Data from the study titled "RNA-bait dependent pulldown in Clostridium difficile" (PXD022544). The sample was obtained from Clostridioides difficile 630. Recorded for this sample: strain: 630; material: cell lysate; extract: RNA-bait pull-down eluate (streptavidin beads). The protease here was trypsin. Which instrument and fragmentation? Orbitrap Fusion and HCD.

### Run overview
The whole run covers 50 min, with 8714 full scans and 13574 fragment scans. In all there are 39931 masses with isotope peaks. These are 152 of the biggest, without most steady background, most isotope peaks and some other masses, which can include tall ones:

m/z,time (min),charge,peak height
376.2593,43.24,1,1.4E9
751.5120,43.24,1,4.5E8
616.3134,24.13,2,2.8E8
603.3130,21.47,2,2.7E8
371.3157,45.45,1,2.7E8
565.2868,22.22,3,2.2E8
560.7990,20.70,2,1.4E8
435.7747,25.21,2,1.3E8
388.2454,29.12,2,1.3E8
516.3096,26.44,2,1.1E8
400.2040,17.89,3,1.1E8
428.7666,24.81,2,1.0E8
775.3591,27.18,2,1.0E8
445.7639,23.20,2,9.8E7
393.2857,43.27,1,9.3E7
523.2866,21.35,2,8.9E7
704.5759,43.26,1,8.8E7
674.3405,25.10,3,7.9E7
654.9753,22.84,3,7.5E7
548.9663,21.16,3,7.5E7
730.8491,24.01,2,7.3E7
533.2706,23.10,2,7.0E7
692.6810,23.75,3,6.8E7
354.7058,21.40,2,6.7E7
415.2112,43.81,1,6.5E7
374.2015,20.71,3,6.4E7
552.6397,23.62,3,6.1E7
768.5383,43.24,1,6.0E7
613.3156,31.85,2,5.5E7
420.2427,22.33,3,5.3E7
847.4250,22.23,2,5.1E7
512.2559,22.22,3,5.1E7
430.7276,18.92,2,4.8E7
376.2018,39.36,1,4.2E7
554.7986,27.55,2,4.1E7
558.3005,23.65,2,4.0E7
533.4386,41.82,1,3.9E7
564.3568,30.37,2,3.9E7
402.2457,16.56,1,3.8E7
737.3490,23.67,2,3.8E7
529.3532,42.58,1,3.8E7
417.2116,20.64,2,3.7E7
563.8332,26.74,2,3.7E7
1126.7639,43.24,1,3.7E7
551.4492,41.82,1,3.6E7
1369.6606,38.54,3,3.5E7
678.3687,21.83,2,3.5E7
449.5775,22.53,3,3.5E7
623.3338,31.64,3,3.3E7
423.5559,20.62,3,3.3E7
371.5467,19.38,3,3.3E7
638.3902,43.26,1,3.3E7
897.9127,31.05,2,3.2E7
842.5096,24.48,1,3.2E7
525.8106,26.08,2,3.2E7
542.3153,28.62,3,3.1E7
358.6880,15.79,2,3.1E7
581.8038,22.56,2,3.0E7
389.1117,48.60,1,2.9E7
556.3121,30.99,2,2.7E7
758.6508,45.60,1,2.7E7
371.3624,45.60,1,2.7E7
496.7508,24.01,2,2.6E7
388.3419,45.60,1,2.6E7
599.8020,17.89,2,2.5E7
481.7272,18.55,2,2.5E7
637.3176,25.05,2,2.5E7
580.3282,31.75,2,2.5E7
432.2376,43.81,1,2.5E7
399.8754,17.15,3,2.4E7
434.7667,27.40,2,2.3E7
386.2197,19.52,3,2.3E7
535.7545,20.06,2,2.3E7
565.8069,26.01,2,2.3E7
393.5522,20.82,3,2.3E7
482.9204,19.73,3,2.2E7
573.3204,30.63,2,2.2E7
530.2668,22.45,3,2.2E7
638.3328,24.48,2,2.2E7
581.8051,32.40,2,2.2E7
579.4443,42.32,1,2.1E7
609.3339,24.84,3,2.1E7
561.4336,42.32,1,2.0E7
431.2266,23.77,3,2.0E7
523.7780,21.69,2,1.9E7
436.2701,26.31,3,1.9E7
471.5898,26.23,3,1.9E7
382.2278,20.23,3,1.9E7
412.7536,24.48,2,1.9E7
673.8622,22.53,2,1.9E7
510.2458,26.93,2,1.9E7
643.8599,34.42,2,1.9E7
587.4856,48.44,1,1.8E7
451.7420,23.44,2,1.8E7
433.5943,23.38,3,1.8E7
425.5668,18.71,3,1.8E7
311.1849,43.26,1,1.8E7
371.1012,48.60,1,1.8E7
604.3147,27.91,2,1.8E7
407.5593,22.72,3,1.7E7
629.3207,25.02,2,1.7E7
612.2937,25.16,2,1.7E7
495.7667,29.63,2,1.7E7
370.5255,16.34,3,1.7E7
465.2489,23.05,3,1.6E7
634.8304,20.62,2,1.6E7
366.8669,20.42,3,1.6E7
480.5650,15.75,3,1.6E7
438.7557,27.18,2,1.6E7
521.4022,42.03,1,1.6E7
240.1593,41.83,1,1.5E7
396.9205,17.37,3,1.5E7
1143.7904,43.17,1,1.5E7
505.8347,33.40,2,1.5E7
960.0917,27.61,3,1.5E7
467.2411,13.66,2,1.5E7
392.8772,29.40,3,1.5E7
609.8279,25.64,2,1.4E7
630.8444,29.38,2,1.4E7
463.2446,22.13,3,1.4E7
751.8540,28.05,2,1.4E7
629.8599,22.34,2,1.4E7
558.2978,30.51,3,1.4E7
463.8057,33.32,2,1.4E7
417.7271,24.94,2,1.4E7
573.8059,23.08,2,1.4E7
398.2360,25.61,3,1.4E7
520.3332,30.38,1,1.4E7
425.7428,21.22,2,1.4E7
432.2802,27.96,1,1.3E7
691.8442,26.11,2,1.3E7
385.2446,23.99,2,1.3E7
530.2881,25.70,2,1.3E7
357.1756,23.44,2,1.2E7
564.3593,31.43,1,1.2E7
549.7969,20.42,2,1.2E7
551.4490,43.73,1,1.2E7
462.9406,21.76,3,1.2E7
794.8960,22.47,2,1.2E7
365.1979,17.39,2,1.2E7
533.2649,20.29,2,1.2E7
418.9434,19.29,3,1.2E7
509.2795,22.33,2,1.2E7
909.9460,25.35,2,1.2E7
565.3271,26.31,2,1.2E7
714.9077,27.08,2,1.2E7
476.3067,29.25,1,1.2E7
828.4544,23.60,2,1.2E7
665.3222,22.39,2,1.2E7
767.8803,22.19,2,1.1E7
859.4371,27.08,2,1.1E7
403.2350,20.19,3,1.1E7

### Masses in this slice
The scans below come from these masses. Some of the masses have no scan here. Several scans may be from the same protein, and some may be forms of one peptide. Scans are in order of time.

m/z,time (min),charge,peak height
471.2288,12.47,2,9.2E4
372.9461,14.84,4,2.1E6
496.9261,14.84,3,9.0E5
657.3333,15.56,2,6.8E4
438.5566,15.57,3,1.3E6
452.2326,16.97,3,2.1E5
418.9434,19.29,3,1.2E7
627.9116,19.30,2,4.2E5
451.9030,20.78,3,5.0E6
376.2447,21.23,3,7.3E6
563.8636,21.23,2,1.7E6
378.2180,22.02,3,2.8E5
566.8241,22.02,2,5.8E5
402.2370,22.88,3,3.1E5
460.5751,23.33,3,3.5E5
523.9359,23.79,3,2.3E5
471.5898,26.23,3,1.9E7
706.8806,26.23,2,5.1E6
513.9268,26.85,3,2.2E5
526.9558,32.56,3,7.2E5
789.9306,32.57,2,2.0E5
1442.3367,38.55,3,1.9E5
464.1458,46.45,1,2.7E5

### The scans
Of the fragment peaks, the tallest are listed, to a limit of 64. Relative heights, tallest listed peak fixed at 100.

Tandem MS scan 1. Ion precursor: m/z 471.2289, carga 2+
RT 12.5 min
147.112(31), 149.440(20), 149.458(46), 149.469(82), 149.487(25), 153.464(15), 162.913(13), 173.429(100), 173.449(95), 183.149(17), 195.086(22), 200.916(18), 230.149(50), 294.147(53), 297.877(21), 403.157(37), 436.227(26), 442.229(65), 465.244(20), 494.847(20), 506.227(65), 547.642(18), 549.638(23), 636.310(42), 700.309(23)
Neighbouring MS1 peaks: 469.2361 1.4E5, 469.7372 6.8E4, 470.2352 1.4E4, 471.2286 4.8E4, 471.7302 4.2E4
Assigned peaks: y1 +K at 147.112; y2 +M[Oxidation] at 294.147; y4 +PD at 506.227; y6 +GH at 700.309; b4 at 436.227; y2-CH4SO at 230.149; y4-CH4SO at 442.229; y6-CH4SO at 636.310
Rank 1: LQGHPDM[Oxidation]K (confidence 0.98)
Source protein: Transketolase, N-terminal (Sedoheptulose-7-phosphate:D-glyceraldehyde-3-phosphate glycolaldehydetransferase) (tkt1, Q185J6)

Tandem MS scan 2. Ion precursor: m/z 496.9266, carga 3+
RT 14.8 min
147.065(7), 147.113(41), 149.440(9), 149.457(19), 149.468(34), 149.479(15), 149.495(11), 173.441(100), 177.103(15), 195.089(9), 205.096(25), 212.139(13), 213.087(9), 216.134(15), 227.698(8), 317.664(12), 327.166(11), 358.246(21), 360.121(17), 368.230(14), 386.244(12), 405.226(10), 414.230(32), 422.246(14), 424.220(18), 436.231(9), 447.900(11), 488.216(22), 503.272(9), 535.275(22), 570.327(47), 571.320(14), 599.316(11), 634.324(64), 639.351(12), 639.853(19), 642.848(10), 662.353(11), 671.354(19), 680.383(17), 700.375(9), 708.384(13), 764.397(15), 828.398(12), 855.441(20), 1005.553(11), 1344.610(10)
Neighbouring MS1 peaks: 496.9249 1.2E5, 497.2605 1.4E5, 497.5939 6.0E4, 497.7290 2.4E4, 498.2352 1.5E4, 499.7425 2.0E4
Assigned peaks: y1 +K at 147.113; y3 +M[Oxidation]K at 422.246; y5 +PD at 634.324; y5^2+ at 317.664; y7 +GH at 828.398; y9^2+ +LQ at 535.275; y10^2+ +K at 599.316; y11^2+ +S at 642.848; y12^2+ +G at 671.354; y12^3+ at 447.900; b2 +FG at 205.096; b8 at 855.441; y3-CH4SO at 358.246; y5-CH4SO at 570.327; y12-CH4SO^2+ at 639.351; y12-H2O^2+ at 662.353; b7-H2O at 700.375; a2 at 177.103; PDM[Oxidation] internal at 360.121; LQGH internal at 436.231; PDM[Oxidation]K internal at 488.216
Rank 1: FGSKLQGHPDM[Oxidation]KK (confidence 0.99)
Source protein: Transketolase, N-terminal (Sedoheptulose-7-phosphate:D-glyceraldehyde-3-phosphate glycolaldehydetransferase) (tkt1, Q185J6)

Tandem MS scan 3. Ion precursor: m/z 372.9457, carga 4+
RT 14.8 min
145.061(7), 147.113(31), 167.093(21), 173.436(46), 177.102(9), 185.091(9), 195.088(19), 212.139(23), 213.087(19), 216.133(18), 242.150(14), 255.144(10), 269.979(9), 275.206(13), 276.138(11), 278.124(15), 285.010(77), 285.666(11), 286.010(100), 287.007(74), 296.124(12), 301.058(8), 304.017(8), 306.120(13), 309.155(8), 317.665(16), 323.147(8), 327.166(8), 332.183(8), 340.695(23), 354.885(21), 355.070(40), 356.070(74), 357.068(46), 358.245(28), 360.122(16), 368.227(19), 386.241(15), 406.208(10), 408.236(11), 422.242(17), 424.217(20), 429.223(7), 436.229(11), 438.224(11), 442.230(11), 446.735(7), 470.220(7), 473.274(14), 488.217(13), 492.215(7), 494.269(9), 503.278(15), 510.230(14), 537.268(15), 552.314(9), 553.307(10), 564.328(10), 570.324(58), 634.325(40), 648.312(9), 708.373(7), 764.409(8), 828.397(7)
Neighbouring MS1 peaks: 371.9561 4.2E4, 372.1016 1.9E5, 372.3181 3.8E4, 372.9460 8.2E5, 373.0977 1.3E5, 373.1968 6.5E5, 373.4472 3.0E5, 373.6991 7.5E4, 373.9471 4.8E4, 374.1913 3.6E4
Same neutral mass as scan 2, in a different charge state and at about the same time. Recurring here: that scan's y1, y3, y5, y5^2+ and y7.
Assigned peaks: y1 +K at 147.113; y2 +K at 275.206; y3 +M[Oxidation] at 422.242; y4 +D at 537.268; y5 +P at 634.325; y5^2+ at 317.665; y7 +GH at 828.397; y3-CH4SO at 358.245; y4-CH4SO at 473.274; y5-CH4SO at 570.324; y5-CH4SO^2+ at 285.666; y5-NH3^2+ at 309.155; y8-NH3^2+ at 470.220; a2 at 177.102
Rank 1: FGSKLQGHPDM[Oxidation]KK (confidence 0.90)
Source protein: Transketolase, N-terminal (Sedoheptulose-7-phosphate:D-glyceraldehyde-3-phosphate glycolaldehydetransferase) (tkt1, Q185J6)

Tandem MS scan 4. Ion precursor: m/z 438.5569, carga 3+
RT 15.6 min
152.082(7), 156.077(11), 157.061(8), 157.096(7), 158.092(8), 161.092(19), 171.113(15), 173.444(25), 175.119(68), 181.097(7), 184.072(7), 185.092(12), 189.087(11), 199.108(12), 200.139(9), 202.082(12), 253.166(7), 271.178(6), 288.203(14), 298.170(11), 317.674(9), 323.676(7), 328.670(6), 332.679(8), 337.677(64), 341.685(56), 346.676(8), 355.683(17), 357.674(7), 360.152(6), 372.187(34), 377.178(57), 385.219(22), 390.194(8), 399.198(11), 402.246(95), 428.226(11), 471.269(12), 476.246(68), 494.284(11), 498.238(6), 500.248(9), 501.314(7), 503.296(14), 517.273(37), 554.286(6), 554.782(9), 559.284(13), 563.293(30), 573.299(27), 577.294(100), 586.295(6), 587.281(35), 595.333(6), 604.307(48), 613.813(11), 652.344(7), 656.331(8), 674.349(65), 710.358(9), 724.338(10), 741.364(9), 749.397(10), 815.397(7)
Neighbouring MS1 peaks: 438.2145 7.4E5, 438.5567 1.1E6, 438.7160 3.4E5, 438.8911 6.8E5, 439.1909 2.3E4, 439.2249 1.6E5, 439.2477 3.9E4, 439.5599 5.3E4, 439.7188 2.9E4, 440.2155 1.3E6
Assigned peaks: y1 +R at 175.119; y2 +I at 288.203; y3 +N at 402.246; y4 +N[Deamidated] at 517.273; y5 +S at 604.307; y6 +H at 741.364; y9^2+ +LRD at 563.293; y10^2+ +T at 613.813; b2 +ST at 189.087; b5 +LRD at 573.299; b6 +H at 710.358; b6^2+ at 355.683; b7^2+ +S at 399.198; y1-NH3 at 158.092; y2-NH3 at 271.178; y3-NH3 at 385.219; y4-NH3 at 500.248; y5-H2O at 586.295; y5-NH3 at 587.281; y6-NH3 at 724.338; y8-NH3^2+ at 498.238; y9-H2O^2+ at 554.286; y9-NH3^2+ at 554.782; b6-H2O^2+ at 346.676; b7-H2O^2+ at 390.194; a2 at 161.092
Rank 1: STLRDHSN[Deamidated]NIR (confidence 0.98)
Source protein: Transketolase, N-terminal (Sedoheptulose-7-phosphate:D-glyceraldehyde-3-phosphate glycolaldehydetransferase) (tkt1, Q185J6)

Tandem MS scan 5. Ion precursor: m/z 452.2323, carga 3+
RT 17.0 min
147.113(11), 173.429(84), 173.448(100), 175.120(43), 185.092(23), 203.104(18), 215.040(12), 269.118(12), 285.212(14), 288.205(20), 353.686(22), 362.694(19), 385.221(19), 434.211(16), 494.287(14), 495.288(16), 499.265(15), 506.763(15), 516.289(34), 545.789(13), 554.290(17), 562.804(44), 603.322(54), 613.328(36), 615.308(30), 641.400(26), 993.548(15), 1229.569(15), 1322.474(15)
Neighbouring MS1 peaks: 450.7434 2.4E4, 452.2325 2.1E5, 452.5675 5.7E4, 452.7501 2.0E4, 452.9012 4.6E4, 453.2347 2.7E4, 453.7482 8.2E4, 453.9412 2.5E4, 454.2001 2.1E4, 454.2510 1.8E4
Assigned peaks: y1 +R at 175.120; y2 +I at 288.205; y4 +NN at 516.289; y5 +S at 603.322; y9^2+ at 562.804; y10^2+ +T at 613.328; b5 at 615.308; y3-NH3 at 385.221; y4-NH3 at 499.265; y9-NH3^2+ at 554.290; a2 at 203.104
Rank 1: [Acetyl]-STLRDHSNNIR (confidence 0.99)
Source protein: Transketolase, N-terminal (Sedoheptulose-7-phosphate:D-glyceraldehyde-3-phosphate glycolaldehydetransferase) (tkt1, Q185J6)

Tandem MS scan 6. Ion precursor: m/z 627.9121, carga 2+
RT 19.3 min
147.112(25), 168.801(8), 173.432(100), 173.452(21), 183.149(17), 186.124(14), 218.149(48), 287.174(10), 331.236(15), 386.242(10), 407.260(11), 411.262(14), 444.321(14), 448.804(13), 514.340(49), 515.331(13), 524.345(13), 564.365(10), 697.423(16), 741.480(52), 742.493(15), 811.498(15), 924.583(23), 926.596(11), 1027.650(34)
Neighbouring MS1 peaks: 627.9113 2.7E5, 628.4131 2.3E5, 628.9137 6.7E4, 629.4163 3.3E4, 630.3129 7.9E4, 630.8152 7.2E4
Assigned peaks: y1 +K at 147.112; y2 +A at 218.149; y3 +I at 331.236; y4 +I at 444.321; y7 +PTV at 741.480; y9 +GK at 926.596; y10 +T at 1027.650; b4 at 386.242; b5 +K at 514.340; b8 +PTV at 811.498; b9 +I at 924.583; GK internal at 186.124; PTVI internal at 411.262; PTVII internal at 524.345
Rank 1: KVTGKPTVIIAK (confidence 0.99)
Source protein: Transketolase, N-terminal (Sedoheptulose-7-phosphate:D-glyceraldehyde-3-phosphate glycolaldehydetransferase) (tkt1, Q185J6)

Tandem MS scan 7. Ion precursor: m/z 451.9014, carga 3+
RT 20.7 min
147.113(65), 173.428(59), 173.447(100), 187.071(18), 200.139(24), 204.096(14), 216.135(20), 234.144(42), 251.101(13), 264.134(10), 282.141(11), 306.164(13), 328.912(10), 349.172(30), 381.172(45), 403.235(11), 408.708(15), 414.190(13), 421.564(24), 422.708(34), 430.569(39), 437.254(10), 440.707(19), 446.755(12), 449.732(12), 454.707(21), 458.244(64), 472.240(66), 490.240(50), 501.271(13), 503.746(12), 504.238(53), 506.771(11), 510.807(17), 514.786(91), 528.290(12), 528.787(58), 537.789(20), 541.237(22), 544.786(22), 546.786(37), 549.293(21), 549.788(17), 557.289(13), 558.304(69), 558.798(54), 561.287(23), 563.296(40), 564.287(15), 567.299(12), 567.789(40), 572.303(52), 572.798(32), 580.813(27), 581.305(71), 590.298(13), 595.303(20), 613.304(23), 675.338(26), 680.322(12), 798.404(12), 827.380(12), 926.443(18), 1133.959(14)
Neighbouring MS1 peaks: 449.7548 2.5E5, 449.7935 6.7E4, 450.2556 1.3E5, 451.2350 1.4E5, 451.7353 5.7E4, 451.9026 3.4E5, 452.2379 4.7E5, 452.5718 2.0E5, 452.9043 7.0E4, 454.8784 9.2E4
Assigned peaks: y1 +K at 147.113; y2 +S at 234.144; y8^2+ at 510.807; b6^2+ at 381.172; b7^2+ +F at 454.707; b8^2+ +V at 504.238; y2-H2O at 216.135; b5-CH4SO at 541.237; precursor-CH4SO^3+ at 430.569
Rank 1: M[Oxidation]ADRDRFVLSK (confidence 0.65)
Source protein: Transketolase, N-terminal (Sedoheptulose-7-phosphate:D-glyceraldehyde-3-phosphate glycolaldehydetransferase) (tkt1, Q185J6), if the peptide is right

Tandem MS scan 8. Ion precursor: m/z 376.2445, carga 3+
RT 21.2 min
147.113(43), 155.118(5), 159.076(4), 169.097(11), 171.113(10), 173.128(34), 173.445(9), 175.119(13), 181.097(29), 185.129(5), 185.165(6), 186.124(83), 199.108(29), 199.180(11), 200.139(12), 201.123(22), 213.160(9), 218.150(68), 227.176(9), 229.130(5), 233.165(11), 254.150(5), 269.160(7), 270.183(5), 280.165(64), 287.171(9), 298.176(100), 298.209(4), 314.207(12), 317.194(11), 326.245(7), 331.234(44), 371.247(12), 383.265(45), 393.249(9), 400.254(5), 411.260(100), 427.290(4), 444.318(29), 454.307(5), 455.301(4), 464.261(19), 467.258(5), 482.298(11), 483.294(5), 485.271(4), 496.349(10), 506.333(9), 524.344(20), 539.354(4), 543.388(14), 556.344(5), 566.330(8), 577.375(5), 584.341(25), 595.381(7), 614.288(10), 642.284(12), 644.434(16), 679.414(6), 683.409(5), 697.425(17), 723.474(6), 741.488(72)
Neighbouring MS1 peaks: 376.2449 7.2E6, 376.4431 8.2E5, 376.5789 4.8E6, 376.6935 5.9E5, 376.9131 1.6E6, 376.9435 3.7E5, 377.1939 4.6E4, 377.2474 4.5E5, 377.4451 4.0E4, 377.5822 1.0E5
Compared with scan 6, the neutral mass is about 128.10 Da lighter. Recurring here: scan 6's y1, y2, y3, y4 and y7. Shifted by that mass: scan 6's b8 to 683.409 (b7 here).
Assigned peaks: y1 +K at 147.113; y2 +A at 218.150; y3 +I at 331.234; y4 +I at 444.318; y5 +V at 543.388; y6 +T at 644.434; y7 +P at 741.488; y7^2+ at 371.247; b2 +VT at 201.123; b5 +GKP at 483.294; b6 +T at 584.341; b7 +V at 683.409; y2-H2O at 200.139; y3-NH3 at 314.207; y4-NH3 at 427.290; y7-H2O at 723.474; b6-H2O at 566.330; b10-NH3^2+ at 482.298; a2 at 173.128; a5 at 455.301; a6 at 556.344; TGK-H2O internal at 269.160; PTV-H2O internal at 280.165; TGK internal at 287.171; PTV internal at 298.176; VII internal at 326.245; PTVI internal at 411.260; PTVII internal at 524.344; PTVIIA internal at 595.381
Rank 1: VTGKPTVIIAK (confidence 0.99)
Source protein: Transketolase, N-terminal (Sedoheptulose-7-phosphate:D-glyceraldehyde-3-phosphate glycolaldehydetransferase) (tkt1, Q185J6)

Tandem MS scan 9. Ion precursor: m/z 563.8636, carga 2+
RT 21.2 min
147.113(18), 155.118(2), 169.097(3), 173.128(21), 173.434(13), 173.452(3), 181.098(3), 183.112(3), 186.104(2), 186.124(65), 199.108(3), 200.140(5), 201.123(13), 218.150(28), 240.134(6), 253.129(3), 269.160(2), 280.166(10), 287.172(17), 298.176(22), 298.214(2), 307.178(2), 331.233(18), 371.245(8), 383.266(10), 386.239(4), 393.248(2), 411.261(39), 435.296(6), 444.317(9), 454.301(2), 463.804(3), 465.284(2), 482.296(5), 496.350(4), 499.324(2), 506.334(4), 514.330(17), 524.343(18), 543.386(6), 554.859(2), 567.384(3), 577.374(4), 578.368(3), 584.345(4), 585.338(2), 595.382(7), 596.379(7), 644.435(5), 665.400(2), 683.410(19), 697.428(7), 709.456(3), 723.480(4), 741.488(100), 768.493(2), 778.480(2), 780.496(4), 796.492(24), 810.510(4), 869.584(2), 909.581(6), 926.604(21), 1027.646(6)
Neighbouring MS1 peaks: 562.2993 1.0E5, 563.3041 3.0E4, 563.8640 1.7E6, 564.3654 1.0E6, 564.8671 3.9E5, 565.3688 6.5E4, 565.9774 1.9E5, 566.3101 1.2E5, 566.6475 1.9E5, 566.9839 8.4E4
Same neutral mass as scan 8, in a different charge state and at about the same time. Shared peaks include that scan's y1, y2, y3, y4, y5, y6, y7 and y7^2+.
Assigned peaks: y1 +K at 147.113; y2 +A at 218.150; y3 +I at 331.233; y4 +I at 444.317; y5 +V at 543.386; y6 +T at 644.435; y7 +P at 741.488; y7^2+ at 371.245; y8 +K at 869.584; y8^2+ at 435.296; y9 +G at 926.604; y9^2+ at 463.804; y10 +T at 1027.646; y10^2+ at 514.330; b2 +VT at 201.123; b4 +GK at 386.239; b6 +PT at 584.345; b7 +V at 683.410; b8 +I at 796.492; b9 +I at 909.581; y2-H2O at 200.140; y7-H2O at 723.480; b2-H2O at 183.112; b3-H2O at 240.134; b5-H2O at 465.284; b7-H2O at 665.400; b8-H2O at 778.480; b10-NH3^2+ at 482.296; a2 at 173.128; a8 at 768.493; precursor-H2O^2+ at 554.859; PT-H2O internal at 181.098; GK internal at 186.124; PT internal at 199.108; TGK-H2O internal at 269.160; PTV-H2O internal at 280.166; TGK internal at 287.172; PTV internal at 298.176; IIA internal at 298.214; PTVI internal at 411.261; PTVII internal at 524.343; PTVIIA internal at 595.382
Rank 1: VTGKPTVIIAK (confidence 0.99)
Source protein: Transketolase, N-terminal (Sedoheptulose-7-phosphate:D-glyceraldehyde-3-phosphate glycolaldehydetransferase) (tkt1, Q185J6)

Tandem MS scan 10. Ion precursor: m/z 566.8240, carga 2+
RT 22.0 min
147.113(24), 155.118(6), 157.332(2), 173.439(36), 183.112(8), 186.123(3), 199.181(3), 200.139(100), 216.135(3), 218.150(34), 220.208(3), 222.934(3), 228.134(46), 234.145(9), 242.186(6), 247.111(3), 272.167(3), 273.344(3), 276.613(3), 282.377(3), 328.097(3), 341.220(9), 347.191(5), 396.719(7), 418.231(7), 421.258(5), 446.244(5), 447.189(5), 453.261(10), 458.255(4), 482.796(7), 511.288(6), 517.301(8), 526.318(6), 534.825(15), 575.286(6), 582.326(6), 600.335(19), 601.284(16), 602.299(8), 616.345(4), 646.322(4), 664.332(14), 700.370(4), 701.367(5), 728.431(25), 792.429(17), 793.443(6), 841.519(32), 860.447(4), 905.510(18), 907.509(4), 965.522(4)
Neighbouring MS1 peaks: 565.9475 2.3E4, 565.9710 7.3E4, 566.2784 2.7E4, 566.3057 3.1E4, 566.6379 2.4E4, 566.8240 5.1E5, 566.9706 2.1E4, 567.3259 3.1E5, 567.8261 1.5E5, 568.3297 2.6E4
Assigned peaks: y1 +K at 147.113; y2 +A at 218.150; y3 +E at 347.191; y4 +A at 418.231; y5 +V at 517.301; y6 +M[Oxidation] at 664.332; y7 +K at 792.429; y7^2+ at 396.719; y8 +I at 905.510; y8^2+ at 453.261; b2 +NI at 228.134; b3 +I at 341.220; b5 +KM[Oxidation] at 616.345; b8^2+ +VAE at 458.255; y6-CH4SO at 600.335; y6-H2O at 646.322; y7-CH4SO at 728.431; y8-CH4SO at 841.519; y8-CH4SO^2+ at 421.258; a2 at 200.139; precursor-CH4SO^2+ at 534.825; IK internal at 242.186; M[Oxidation]V internal at 247.111; KM[Oxidation]VA internal at 446.244; M[Oxidation]VAE internal at 447.189
Rank 1: NIIKM[Oxidation]VAEAK (confidence 0.99)
Source protein: Transketolase, N-terminal (Sedoheptulose-7-phosphate:D-glyceraldehyde-3-phosphate glycolaldehydetransferase) (tkt1, Q185J6)

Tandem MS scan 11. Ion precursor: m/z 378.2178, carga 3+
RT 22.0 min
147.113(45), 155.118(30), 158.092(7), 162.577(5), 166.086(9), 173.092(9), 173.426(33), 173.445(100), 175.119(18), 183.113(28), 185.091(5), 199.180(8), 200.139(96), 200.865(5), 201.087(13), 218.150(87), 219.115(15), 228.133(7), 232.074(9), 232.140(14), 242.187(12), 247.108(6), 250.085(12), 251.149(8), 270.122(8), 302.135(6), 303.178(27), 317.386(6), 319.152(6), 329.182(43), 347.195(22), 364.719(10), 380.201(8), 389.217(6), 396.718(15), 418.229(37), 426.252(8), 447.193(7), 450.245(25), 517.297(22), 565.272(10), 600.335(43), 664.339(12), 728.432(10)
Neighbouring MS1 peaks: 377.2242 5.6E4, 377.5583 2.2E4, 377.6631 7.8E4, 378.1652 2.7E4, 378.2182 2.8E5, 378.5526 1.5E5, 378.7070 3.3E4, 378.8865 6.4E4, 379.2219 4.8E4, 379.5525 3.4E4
The same neutral mass as scan 10, at another charge and at about the same time. Shared peaks include that scan's b2, y1, y2, y3, y4, y5, y6 and y7^2+.
Assigned peaks: y1 +K at 147.113; y2 +A at 218.150; y3 +E at 347.195; y4 +A at 418.229; y5 +V at 517.297; y6 +M[Oxidation] at 664.339; y7^2+ +K at 396.718; b2 +NI at 228.133; y3-H2O at 329.182; y6-CH4SO at 600.335; y7-CH4SO at 728.432; y7-CH4SO^2+ at 364.719; a2 at 200.139; AE-CO internal at 173.092; AE internal at 201.087; IK internal at 242.187; M[Oxidation]VAE internal at 447.193
Rank 1: NIIKM[Oxidation]VAEAK (confidence 0.99)
Source protein: Transketolase, N-terminal (Sedoheptulose-7-phosphate:D-glyceraldehyde-3-phosphate glycolaldehydetransferase) (tkt1, Q185J6)

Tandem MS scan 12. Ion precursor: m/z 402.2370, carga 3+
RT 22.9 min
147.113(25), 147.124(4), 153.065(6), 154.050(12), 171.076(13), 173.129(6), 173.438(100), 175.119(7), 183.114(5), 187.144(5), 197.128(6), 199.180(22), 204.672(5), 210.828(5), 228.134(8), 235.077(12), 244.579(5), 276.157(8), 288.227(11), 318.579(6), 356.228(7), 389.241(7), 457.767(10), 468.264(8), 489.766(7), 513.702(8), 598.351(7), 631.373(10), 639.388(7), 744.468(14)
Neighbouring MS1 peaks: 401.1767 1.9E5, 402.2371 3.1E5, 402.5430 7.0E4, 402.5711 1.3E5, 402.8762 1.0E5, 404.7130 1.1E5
Assigned peaks: y1 +K at 147.113; y2 +E at 276.157; y3 +L at 389.241; y5 +NK at 631.373; y6 +L at 744.468; y8^2+ +SM[Oxidation] at 489.766; y8-CH4SO^2+ at 457.767; a2 at 199.180; LNK internal at 356.228
Rank 1: IISM[Oxidation]LNKLEK (confidence 0.95)
Source protein: Stage 0 sporulation protein A homolog (CD630_26010, Q182U2)

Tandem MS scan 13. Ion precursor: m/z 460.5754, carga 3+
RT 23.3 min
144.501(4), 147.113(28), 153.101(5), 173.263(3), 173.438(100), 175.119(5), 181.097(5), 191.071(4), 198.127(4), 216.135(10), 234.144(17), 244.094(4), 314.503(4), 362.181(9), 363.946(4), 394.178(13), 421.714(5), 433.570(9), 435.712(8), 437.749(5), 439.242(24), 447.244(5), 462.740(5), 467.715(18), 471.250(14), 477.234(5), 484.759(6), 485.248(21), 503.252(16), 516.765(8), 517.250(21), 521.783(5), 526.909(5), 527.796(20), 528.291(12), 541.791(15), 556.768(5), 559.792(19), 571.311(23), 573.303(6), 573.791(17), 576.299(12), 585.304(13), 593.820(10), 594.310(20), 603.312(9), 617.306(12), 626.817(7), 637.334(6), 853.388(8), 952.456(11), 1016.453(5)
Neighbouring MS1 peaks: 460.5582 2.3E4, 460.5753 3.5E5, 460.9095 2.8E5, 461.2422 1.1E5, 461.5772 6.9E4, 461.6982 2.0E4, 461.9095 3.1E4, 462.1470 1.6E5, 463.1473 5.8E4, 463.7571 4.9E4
Assigned peaks: y1 +K at 147.113; y2 +S at 234.144; b6^2+ at 394.178; b7^2+ +F at 467.715; b8^2+ +V at 517.250; b9^2+ +L at 573.791; b10^2+ +S at 617.306; y2-H2O at 216.135; y9-NH3^2+ at 559.792; b8-NH3 at 1016.453
Rank 1: [Acetyl]-MADRDRFVLSK (confidence 0.80)
Source protein: Transketolase, N-terminal (Sedoheptulose-7-phosphate:D-glyceraldehyde-3-phosphate glycolaldehydetransferase) (tkt1, Q185J6), if the peptide is right

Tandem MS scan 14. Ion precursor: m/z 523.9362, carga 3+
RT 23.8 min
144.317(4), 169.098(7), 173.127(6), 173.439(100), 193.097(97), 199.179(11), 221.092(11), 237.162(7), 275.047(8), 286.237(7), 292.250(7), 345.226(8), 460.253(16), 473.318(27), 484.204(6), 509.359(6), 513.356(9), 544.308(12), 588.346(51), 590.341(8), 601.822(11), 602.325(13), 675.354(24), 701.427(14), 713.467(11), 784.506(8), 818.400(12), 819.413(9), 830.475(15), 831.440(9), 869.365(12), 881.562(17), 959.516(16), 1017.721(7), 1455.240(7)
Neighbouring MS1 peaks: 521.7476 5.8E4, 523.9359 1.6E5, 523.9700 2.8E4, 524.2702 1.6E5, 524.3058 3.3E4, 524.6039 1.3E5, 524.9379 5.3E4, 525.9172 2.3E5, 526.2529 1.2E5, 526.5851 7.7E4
Assigned peaks: y4 at 473.318; y4^2+ at 237.162; y5 +N[Deamidated] at 588.346; y6 +L at 701.427; y7 +E at 830.475; y8 +E at 959.516; y9^2+ +K at 544.308; y10^2+ +D at 601.822; y11^2+ +F at 675.354; b2 +GY at 221.092; b7 at 869.365; a2 at 193.097; y10^2+ 13C at 602.325
Rank 1: GYFDKEELN[Deamidated]GLRK (confidence 0.99)
Source protein: a variant or close relative of Transketolase, N-terminal (Sedoheptulose-7-phosphate:D-glyceraldehyde-3-phosphate glycolaldehydetransferase) (tkt1, Q185J6)

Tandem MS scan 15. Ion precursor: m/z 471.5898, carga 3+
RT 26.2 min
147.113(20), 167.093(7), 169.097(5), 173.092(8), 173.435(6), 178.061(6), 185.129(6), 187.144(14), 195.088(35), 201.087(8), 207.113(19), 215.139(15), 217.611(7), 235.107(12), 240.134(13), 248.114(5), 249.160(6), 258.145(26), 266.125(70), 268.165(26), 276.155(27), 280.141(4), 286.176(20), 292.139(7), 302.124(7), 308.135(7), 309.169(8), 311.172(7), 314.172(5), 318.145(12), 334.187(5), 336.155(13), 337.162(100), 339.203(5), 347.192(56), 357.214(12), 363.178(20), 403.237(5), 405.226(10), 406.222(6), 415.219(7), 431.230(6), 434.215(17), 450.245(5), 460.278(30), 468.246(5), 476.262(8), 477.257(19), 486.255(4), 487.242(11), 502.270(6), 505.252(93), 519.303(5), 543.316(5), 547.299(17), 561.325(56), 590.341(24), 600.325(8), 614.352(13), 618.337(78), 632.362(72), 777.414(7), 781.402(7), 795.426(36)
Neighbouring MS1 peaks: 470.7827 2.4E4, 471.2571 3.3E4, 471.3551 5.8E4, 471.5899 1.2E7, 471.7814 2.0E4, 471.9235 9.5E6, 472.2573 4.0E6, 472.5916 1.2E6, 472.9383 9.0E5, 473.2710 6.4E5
Assigned peaks: y1 +K at 147.113; y2 +E at 276.155; y3 +A at 347.192; y4 +L at 460.278; y5 +T at 561.325; y6 +A at 632.362; y7 +Y at 795.426; b2 +GH at 195.088; b3 +A at 266.125; b4 +A at 337.162; b5 +P at 434.215; b5^2+ at 217.611; b6 +A at 505.252; b7 +L at 618.337; b8 +Y at 781.402; y2-H2O at 258.145; y5-H2O at 543.316; y6-H2O at 614.352; y7-H2O at 777.414; b3-H2O at 248.114; b6-H2O at 487.242; b7-H2O at 600.325; b10-H2O^2+ at 468.246; a2 at 167.093; a4 at 309.169; a5 at 406.222; a6 at 477.257; a7 at 590.341; AP internal at 169.097; AT internal at 173.092; AL internal at 185.129; TL-CO internal at 187.144; AE internal at 201.087; YA-CO internal at 207.113; TL internal at 215.139; YA internal at 235.107; AAP internal at 240.134; ATL-H2O internal at 268.165; HAA internal at 280.141; ATL internal at 286.176; AAPA internal at 311.172; LAE internal at 314.172; YAT-H2O internal at 318.145; YAT internal at 336.155; ATLA internal at 357.214; TLAE internal at 415.219
Rank 1: GHAAPALYATLAEK (confidence 0.99)
Source protein: Transketolase, N-terminal (Sedoheptulose-7-phosphate:D-glyceraldehyde-3-phosphate glycolaldehydetransferase) (tkt1, Q185J6)

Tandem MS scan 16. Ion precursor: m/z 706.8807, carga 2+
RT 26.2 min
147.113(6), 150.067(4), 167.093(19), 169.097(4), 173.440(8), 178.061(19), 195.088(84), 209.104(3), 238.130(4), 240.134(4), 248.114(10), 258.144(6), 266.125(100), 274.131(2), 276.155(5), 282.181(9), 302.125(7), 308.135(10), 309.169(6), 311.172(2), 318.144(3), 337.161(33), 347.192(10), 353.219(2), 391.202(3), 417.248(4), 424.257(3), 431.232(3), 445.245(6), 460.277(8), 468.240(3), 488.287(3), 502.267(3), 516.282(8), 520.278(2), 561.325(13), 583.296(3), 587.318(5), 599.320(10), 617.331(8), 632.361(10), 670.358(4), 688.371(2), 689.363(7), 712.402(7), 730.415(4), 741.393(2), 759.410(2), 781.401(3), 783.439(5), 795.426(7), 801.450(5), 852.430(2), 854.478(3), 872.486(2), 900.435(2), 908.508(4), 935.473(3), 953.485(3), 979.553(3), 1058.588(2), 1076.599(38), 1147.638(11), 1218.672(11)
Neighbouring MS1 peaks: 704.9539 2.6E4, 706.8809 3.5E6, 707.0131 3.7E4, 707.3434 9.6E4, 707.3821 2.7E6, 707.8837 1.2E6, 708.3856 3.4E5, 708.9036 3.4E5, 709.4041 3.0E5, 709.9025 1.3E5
Same neutral mass as scan 15, in a different charge state and at about the same time. Shared peaks include that scan's b8, y1, y2, y3, y4, y5, y6 and y7.
Assigned peaks: y1 +K at 147.113; y2 +E at 276.155; y3 +A at 347.192; y4 +L at 460.277; y5 +T at 561.325; y6 +A at 632.361; y7 +Y at 795.426; y8 +L at 908.508; y9 +A at 979.553; y10 +P at 1076.599; y11 +A at 1147.638; y12 +A at 1218.672; b2 +GH at 195.088; b3 +A at 266.125; b4 +A at 337.161; b8 at 781.401; b8^2+ at 391.202; b9 +A at 852.430; b10 +T at 953.485; y2-H2O at 258.144; y10-H2O at 1058.588; b3-H2O at 248.114; b10-H2O at 935.473; b10-H2O^2+ at 468.240; a2 at 167.093; a3 at 238.130; a4 at 309.169; AP internal at 169.097; HA internal at 209.104; AAP internal at 240.134; PAL internal at 282.181; AAPA internal at 311.172; APAL internal at 353.219; PALY internal at 445.245; PALYA internal at 516.282; PALYAT internal at 617.331
Rank 1: GHAAPALYATLAEK (confidence 0.99)
Source protein: Transketolase, N-terminal (Sedoheptulose-7-phosphate:D-glyceraldehyde-3-phosphate glycolaldehydetransferase) (tkt1, Q185J6)

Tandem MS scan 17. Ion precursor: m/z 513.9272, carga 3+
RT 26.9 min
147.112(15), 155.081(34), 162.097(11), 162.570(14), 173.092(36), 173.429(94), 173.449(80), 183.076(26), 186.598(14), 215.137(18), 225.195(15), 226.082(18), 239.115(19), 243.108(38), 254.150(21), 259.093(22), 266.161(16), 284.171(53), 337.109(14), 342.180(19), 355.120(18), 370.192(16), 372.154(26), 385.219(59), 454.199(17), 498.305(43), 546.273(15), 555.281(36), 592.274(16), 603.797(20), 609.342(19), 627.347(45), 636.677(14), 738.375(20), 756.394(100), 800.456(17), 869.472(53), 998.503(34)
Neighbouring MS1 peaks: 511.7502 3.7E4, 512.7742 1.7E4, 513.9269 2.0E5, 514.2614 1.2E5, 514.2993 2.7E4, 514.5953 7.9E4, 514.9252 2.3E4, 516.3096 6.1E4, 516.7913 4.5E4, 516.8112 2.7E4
Assigned peaks: y1 +K at 147.112; y2 +H at 284.171; y3 +T at 385.219; y4 +I at 498.305; y5 +E at 627.347; y6 +E at 756.394; y7 +I at 869.472; y8 +E at 998.503; y2-H2O at 266.161; y5-H2O at 609.342; y6-H2O at 738.375; y9-NH3^2+ at 555.281; b2-H2O at 183.076; a2 at 173.092; IT internal at 215.137; TH internal at 239.115; NQ internal at 243.108; EE internal at 259.093; VNQ internal at 342.180; NQE internal at 372.154
Rank 1: EAVNQEIEEITHK (confidence 0.99)
Source protein: Stage 0 sporulation protein A homolog (CD630_26010, Q182U2)

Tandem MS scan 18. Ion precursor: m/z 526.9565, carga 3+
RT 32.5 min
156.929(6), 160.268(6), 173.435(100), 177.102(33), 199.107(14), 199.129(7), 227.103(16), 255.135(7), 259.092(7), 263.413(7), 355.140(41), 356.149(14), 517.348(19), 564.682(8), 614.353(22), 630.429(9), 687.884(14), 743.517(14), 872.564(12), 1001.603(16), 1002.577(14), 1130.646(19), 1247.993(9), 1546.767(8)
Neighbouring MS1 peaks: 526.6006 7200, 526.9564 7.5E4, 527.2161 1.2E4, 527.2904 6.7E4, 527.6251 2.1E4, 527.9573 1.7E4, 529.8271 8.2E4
Assigned peaks: y4 at 517.348; y5 +I at 630.429; y6 +L at 743.517; y7 +E at 872.564; y8 +E at 1001.603; y9 +E at 1130.646; y10^2+ +P at 614.353; y11^2+ +F at 687.884; a2 at 177.102; PEE internal at 356.149
Rank 1: GFFPEEELITLRK (confidence 0.99)
Source protein: Transketolase, N-terminal (Sedoheptulose-7-phosphate:D-glyceraldehyde-3-phosphate glycolaldehydetransferase) (tkt1, Q185J6)

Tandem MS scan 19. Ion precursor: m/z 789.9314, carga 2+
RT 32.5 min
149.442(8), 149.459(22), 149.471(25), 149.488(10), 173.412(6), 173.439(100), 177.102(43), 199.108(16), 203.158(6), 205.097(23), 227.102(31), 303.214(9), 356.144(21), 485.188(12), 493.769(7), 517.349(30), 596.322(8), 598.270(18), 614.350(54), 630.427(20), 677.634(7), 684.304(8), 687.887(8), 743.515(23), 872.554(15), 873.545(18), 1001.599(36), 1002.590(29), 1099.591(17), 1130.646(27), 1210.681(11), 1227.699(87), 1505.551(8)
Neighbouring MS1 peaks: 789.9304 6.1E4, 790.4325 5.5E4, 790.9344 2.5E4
Same neutral mass as scan 18, in a different charge state and at about the same time. The peaks in common include scan 18's y4, y5, y6, y7, y8, y9, y10^2+ and y11^2+.
Assigned peaks: y2 +RK at 303.214; y4 +TL at 517.349; y5 +I at 630.427; y6 +L at 743.515; y7 +E at 872.554; y8 +E at 1001.599; y9 +E at 1130.646; y10 +P at 1227.699; y10^2+ at 614.350; y11^2+ +F at 687.887; b2 +GF at 205.097; y10-NH3 at 1210.681; a2 at 177.102; PE-CO internal at 199.108; PE internal at 227.102; PEE internal at 356.144; PEEE internal at 485.188; PEEEL internal at 598.270
Rank 1: GFFPEEELITLRK (confidence 0.99)
Source protein: Transketolase, N-terminal (Sedoheptulose-7-phosphate:D-glyceraldehyde-3-phosphate glycolaldehydetransferase) (tkt1, Q185J6)

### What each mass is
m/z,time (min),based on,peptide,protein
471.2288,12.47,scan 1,LQGHPDM[Oxidation]K,tkt1
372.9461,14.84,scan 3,FGSKLQGHPDM[Oxidation]KK,tkt1
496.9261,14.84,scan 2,FGSKLQGHPDM[Oxidation]KK,tkt1
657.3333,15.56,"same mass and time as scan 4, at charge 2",STLRDHSN[Deamidated]NIR,tkt1
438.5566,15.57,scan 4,STLRDHSN[Deamidated]NIR,tkt1
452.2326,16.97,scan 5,[Acetyl]-STLRDHSNNIR,tkt1
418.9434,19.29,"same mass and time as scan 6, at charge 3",KVTGKPTVIIAK,tkt1
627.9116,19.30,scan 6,KVTGKPTVIIAK,tkt1
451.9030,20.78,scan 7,M[Oxidation]ADRDRFVLSK (uncertain),"tkt1, if the peptide is right"
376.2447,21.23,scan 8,VTGKPTVIIAK,tkt1
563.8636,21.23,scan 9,VTGKPTVIIAK,tkt1
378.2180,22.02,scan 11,NIIKM[Oxidation]VAEAK,tkt1
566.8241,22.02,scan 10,NIIKM[Oxidation]VAEAK,tkt1
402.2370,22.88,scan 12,IISM[Oxidation]LNKLEK,Stage 0 sporulation protein A homolog (Q182U2)
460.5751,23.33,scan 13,[Acetyl]-MADRDRFVLSK (uncertain),"tkt1, if the peptide is right"
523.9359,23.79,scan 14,GYFDKEELN[Deamidated]GLRK,a variant or close relative of tkt1
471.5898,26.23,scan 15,GHAAPALYATLAEK,tkt1
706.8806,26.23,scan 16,GHAAPALYATLAEK,tkt1
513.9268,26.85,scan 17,EAVNQEIEEITHK,Stage 0 sporulation protein A homolog (Q182U2)
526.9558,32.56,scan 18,GFFPEEELITLRK,tkt1
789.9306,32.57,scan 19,GFFPEEELITLRK,tkt1
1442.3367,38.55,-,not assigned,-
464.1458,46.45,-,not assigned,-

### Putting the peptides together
- Scans 1, 2, 3, 4, 5, 6, 8, 9, 10, 11, 14, 15, 16, 18 and 19: 9 peptides of Transketolase, N-terminal (Sedoheptulose-7-phosphate:D-glyceraldehyde-3-phosphate glycolaldehydetransferase) (tkt1, Q185J6) or of its close relatives. Scans 7 and 13 may belong here too.
- Scans 12 and 17: 2 peptides of Stage 0 sporulation protein A homolog (CD630_26010, Q182U2). These scans cover residues 108-117 and 138-150 of its 256 residues.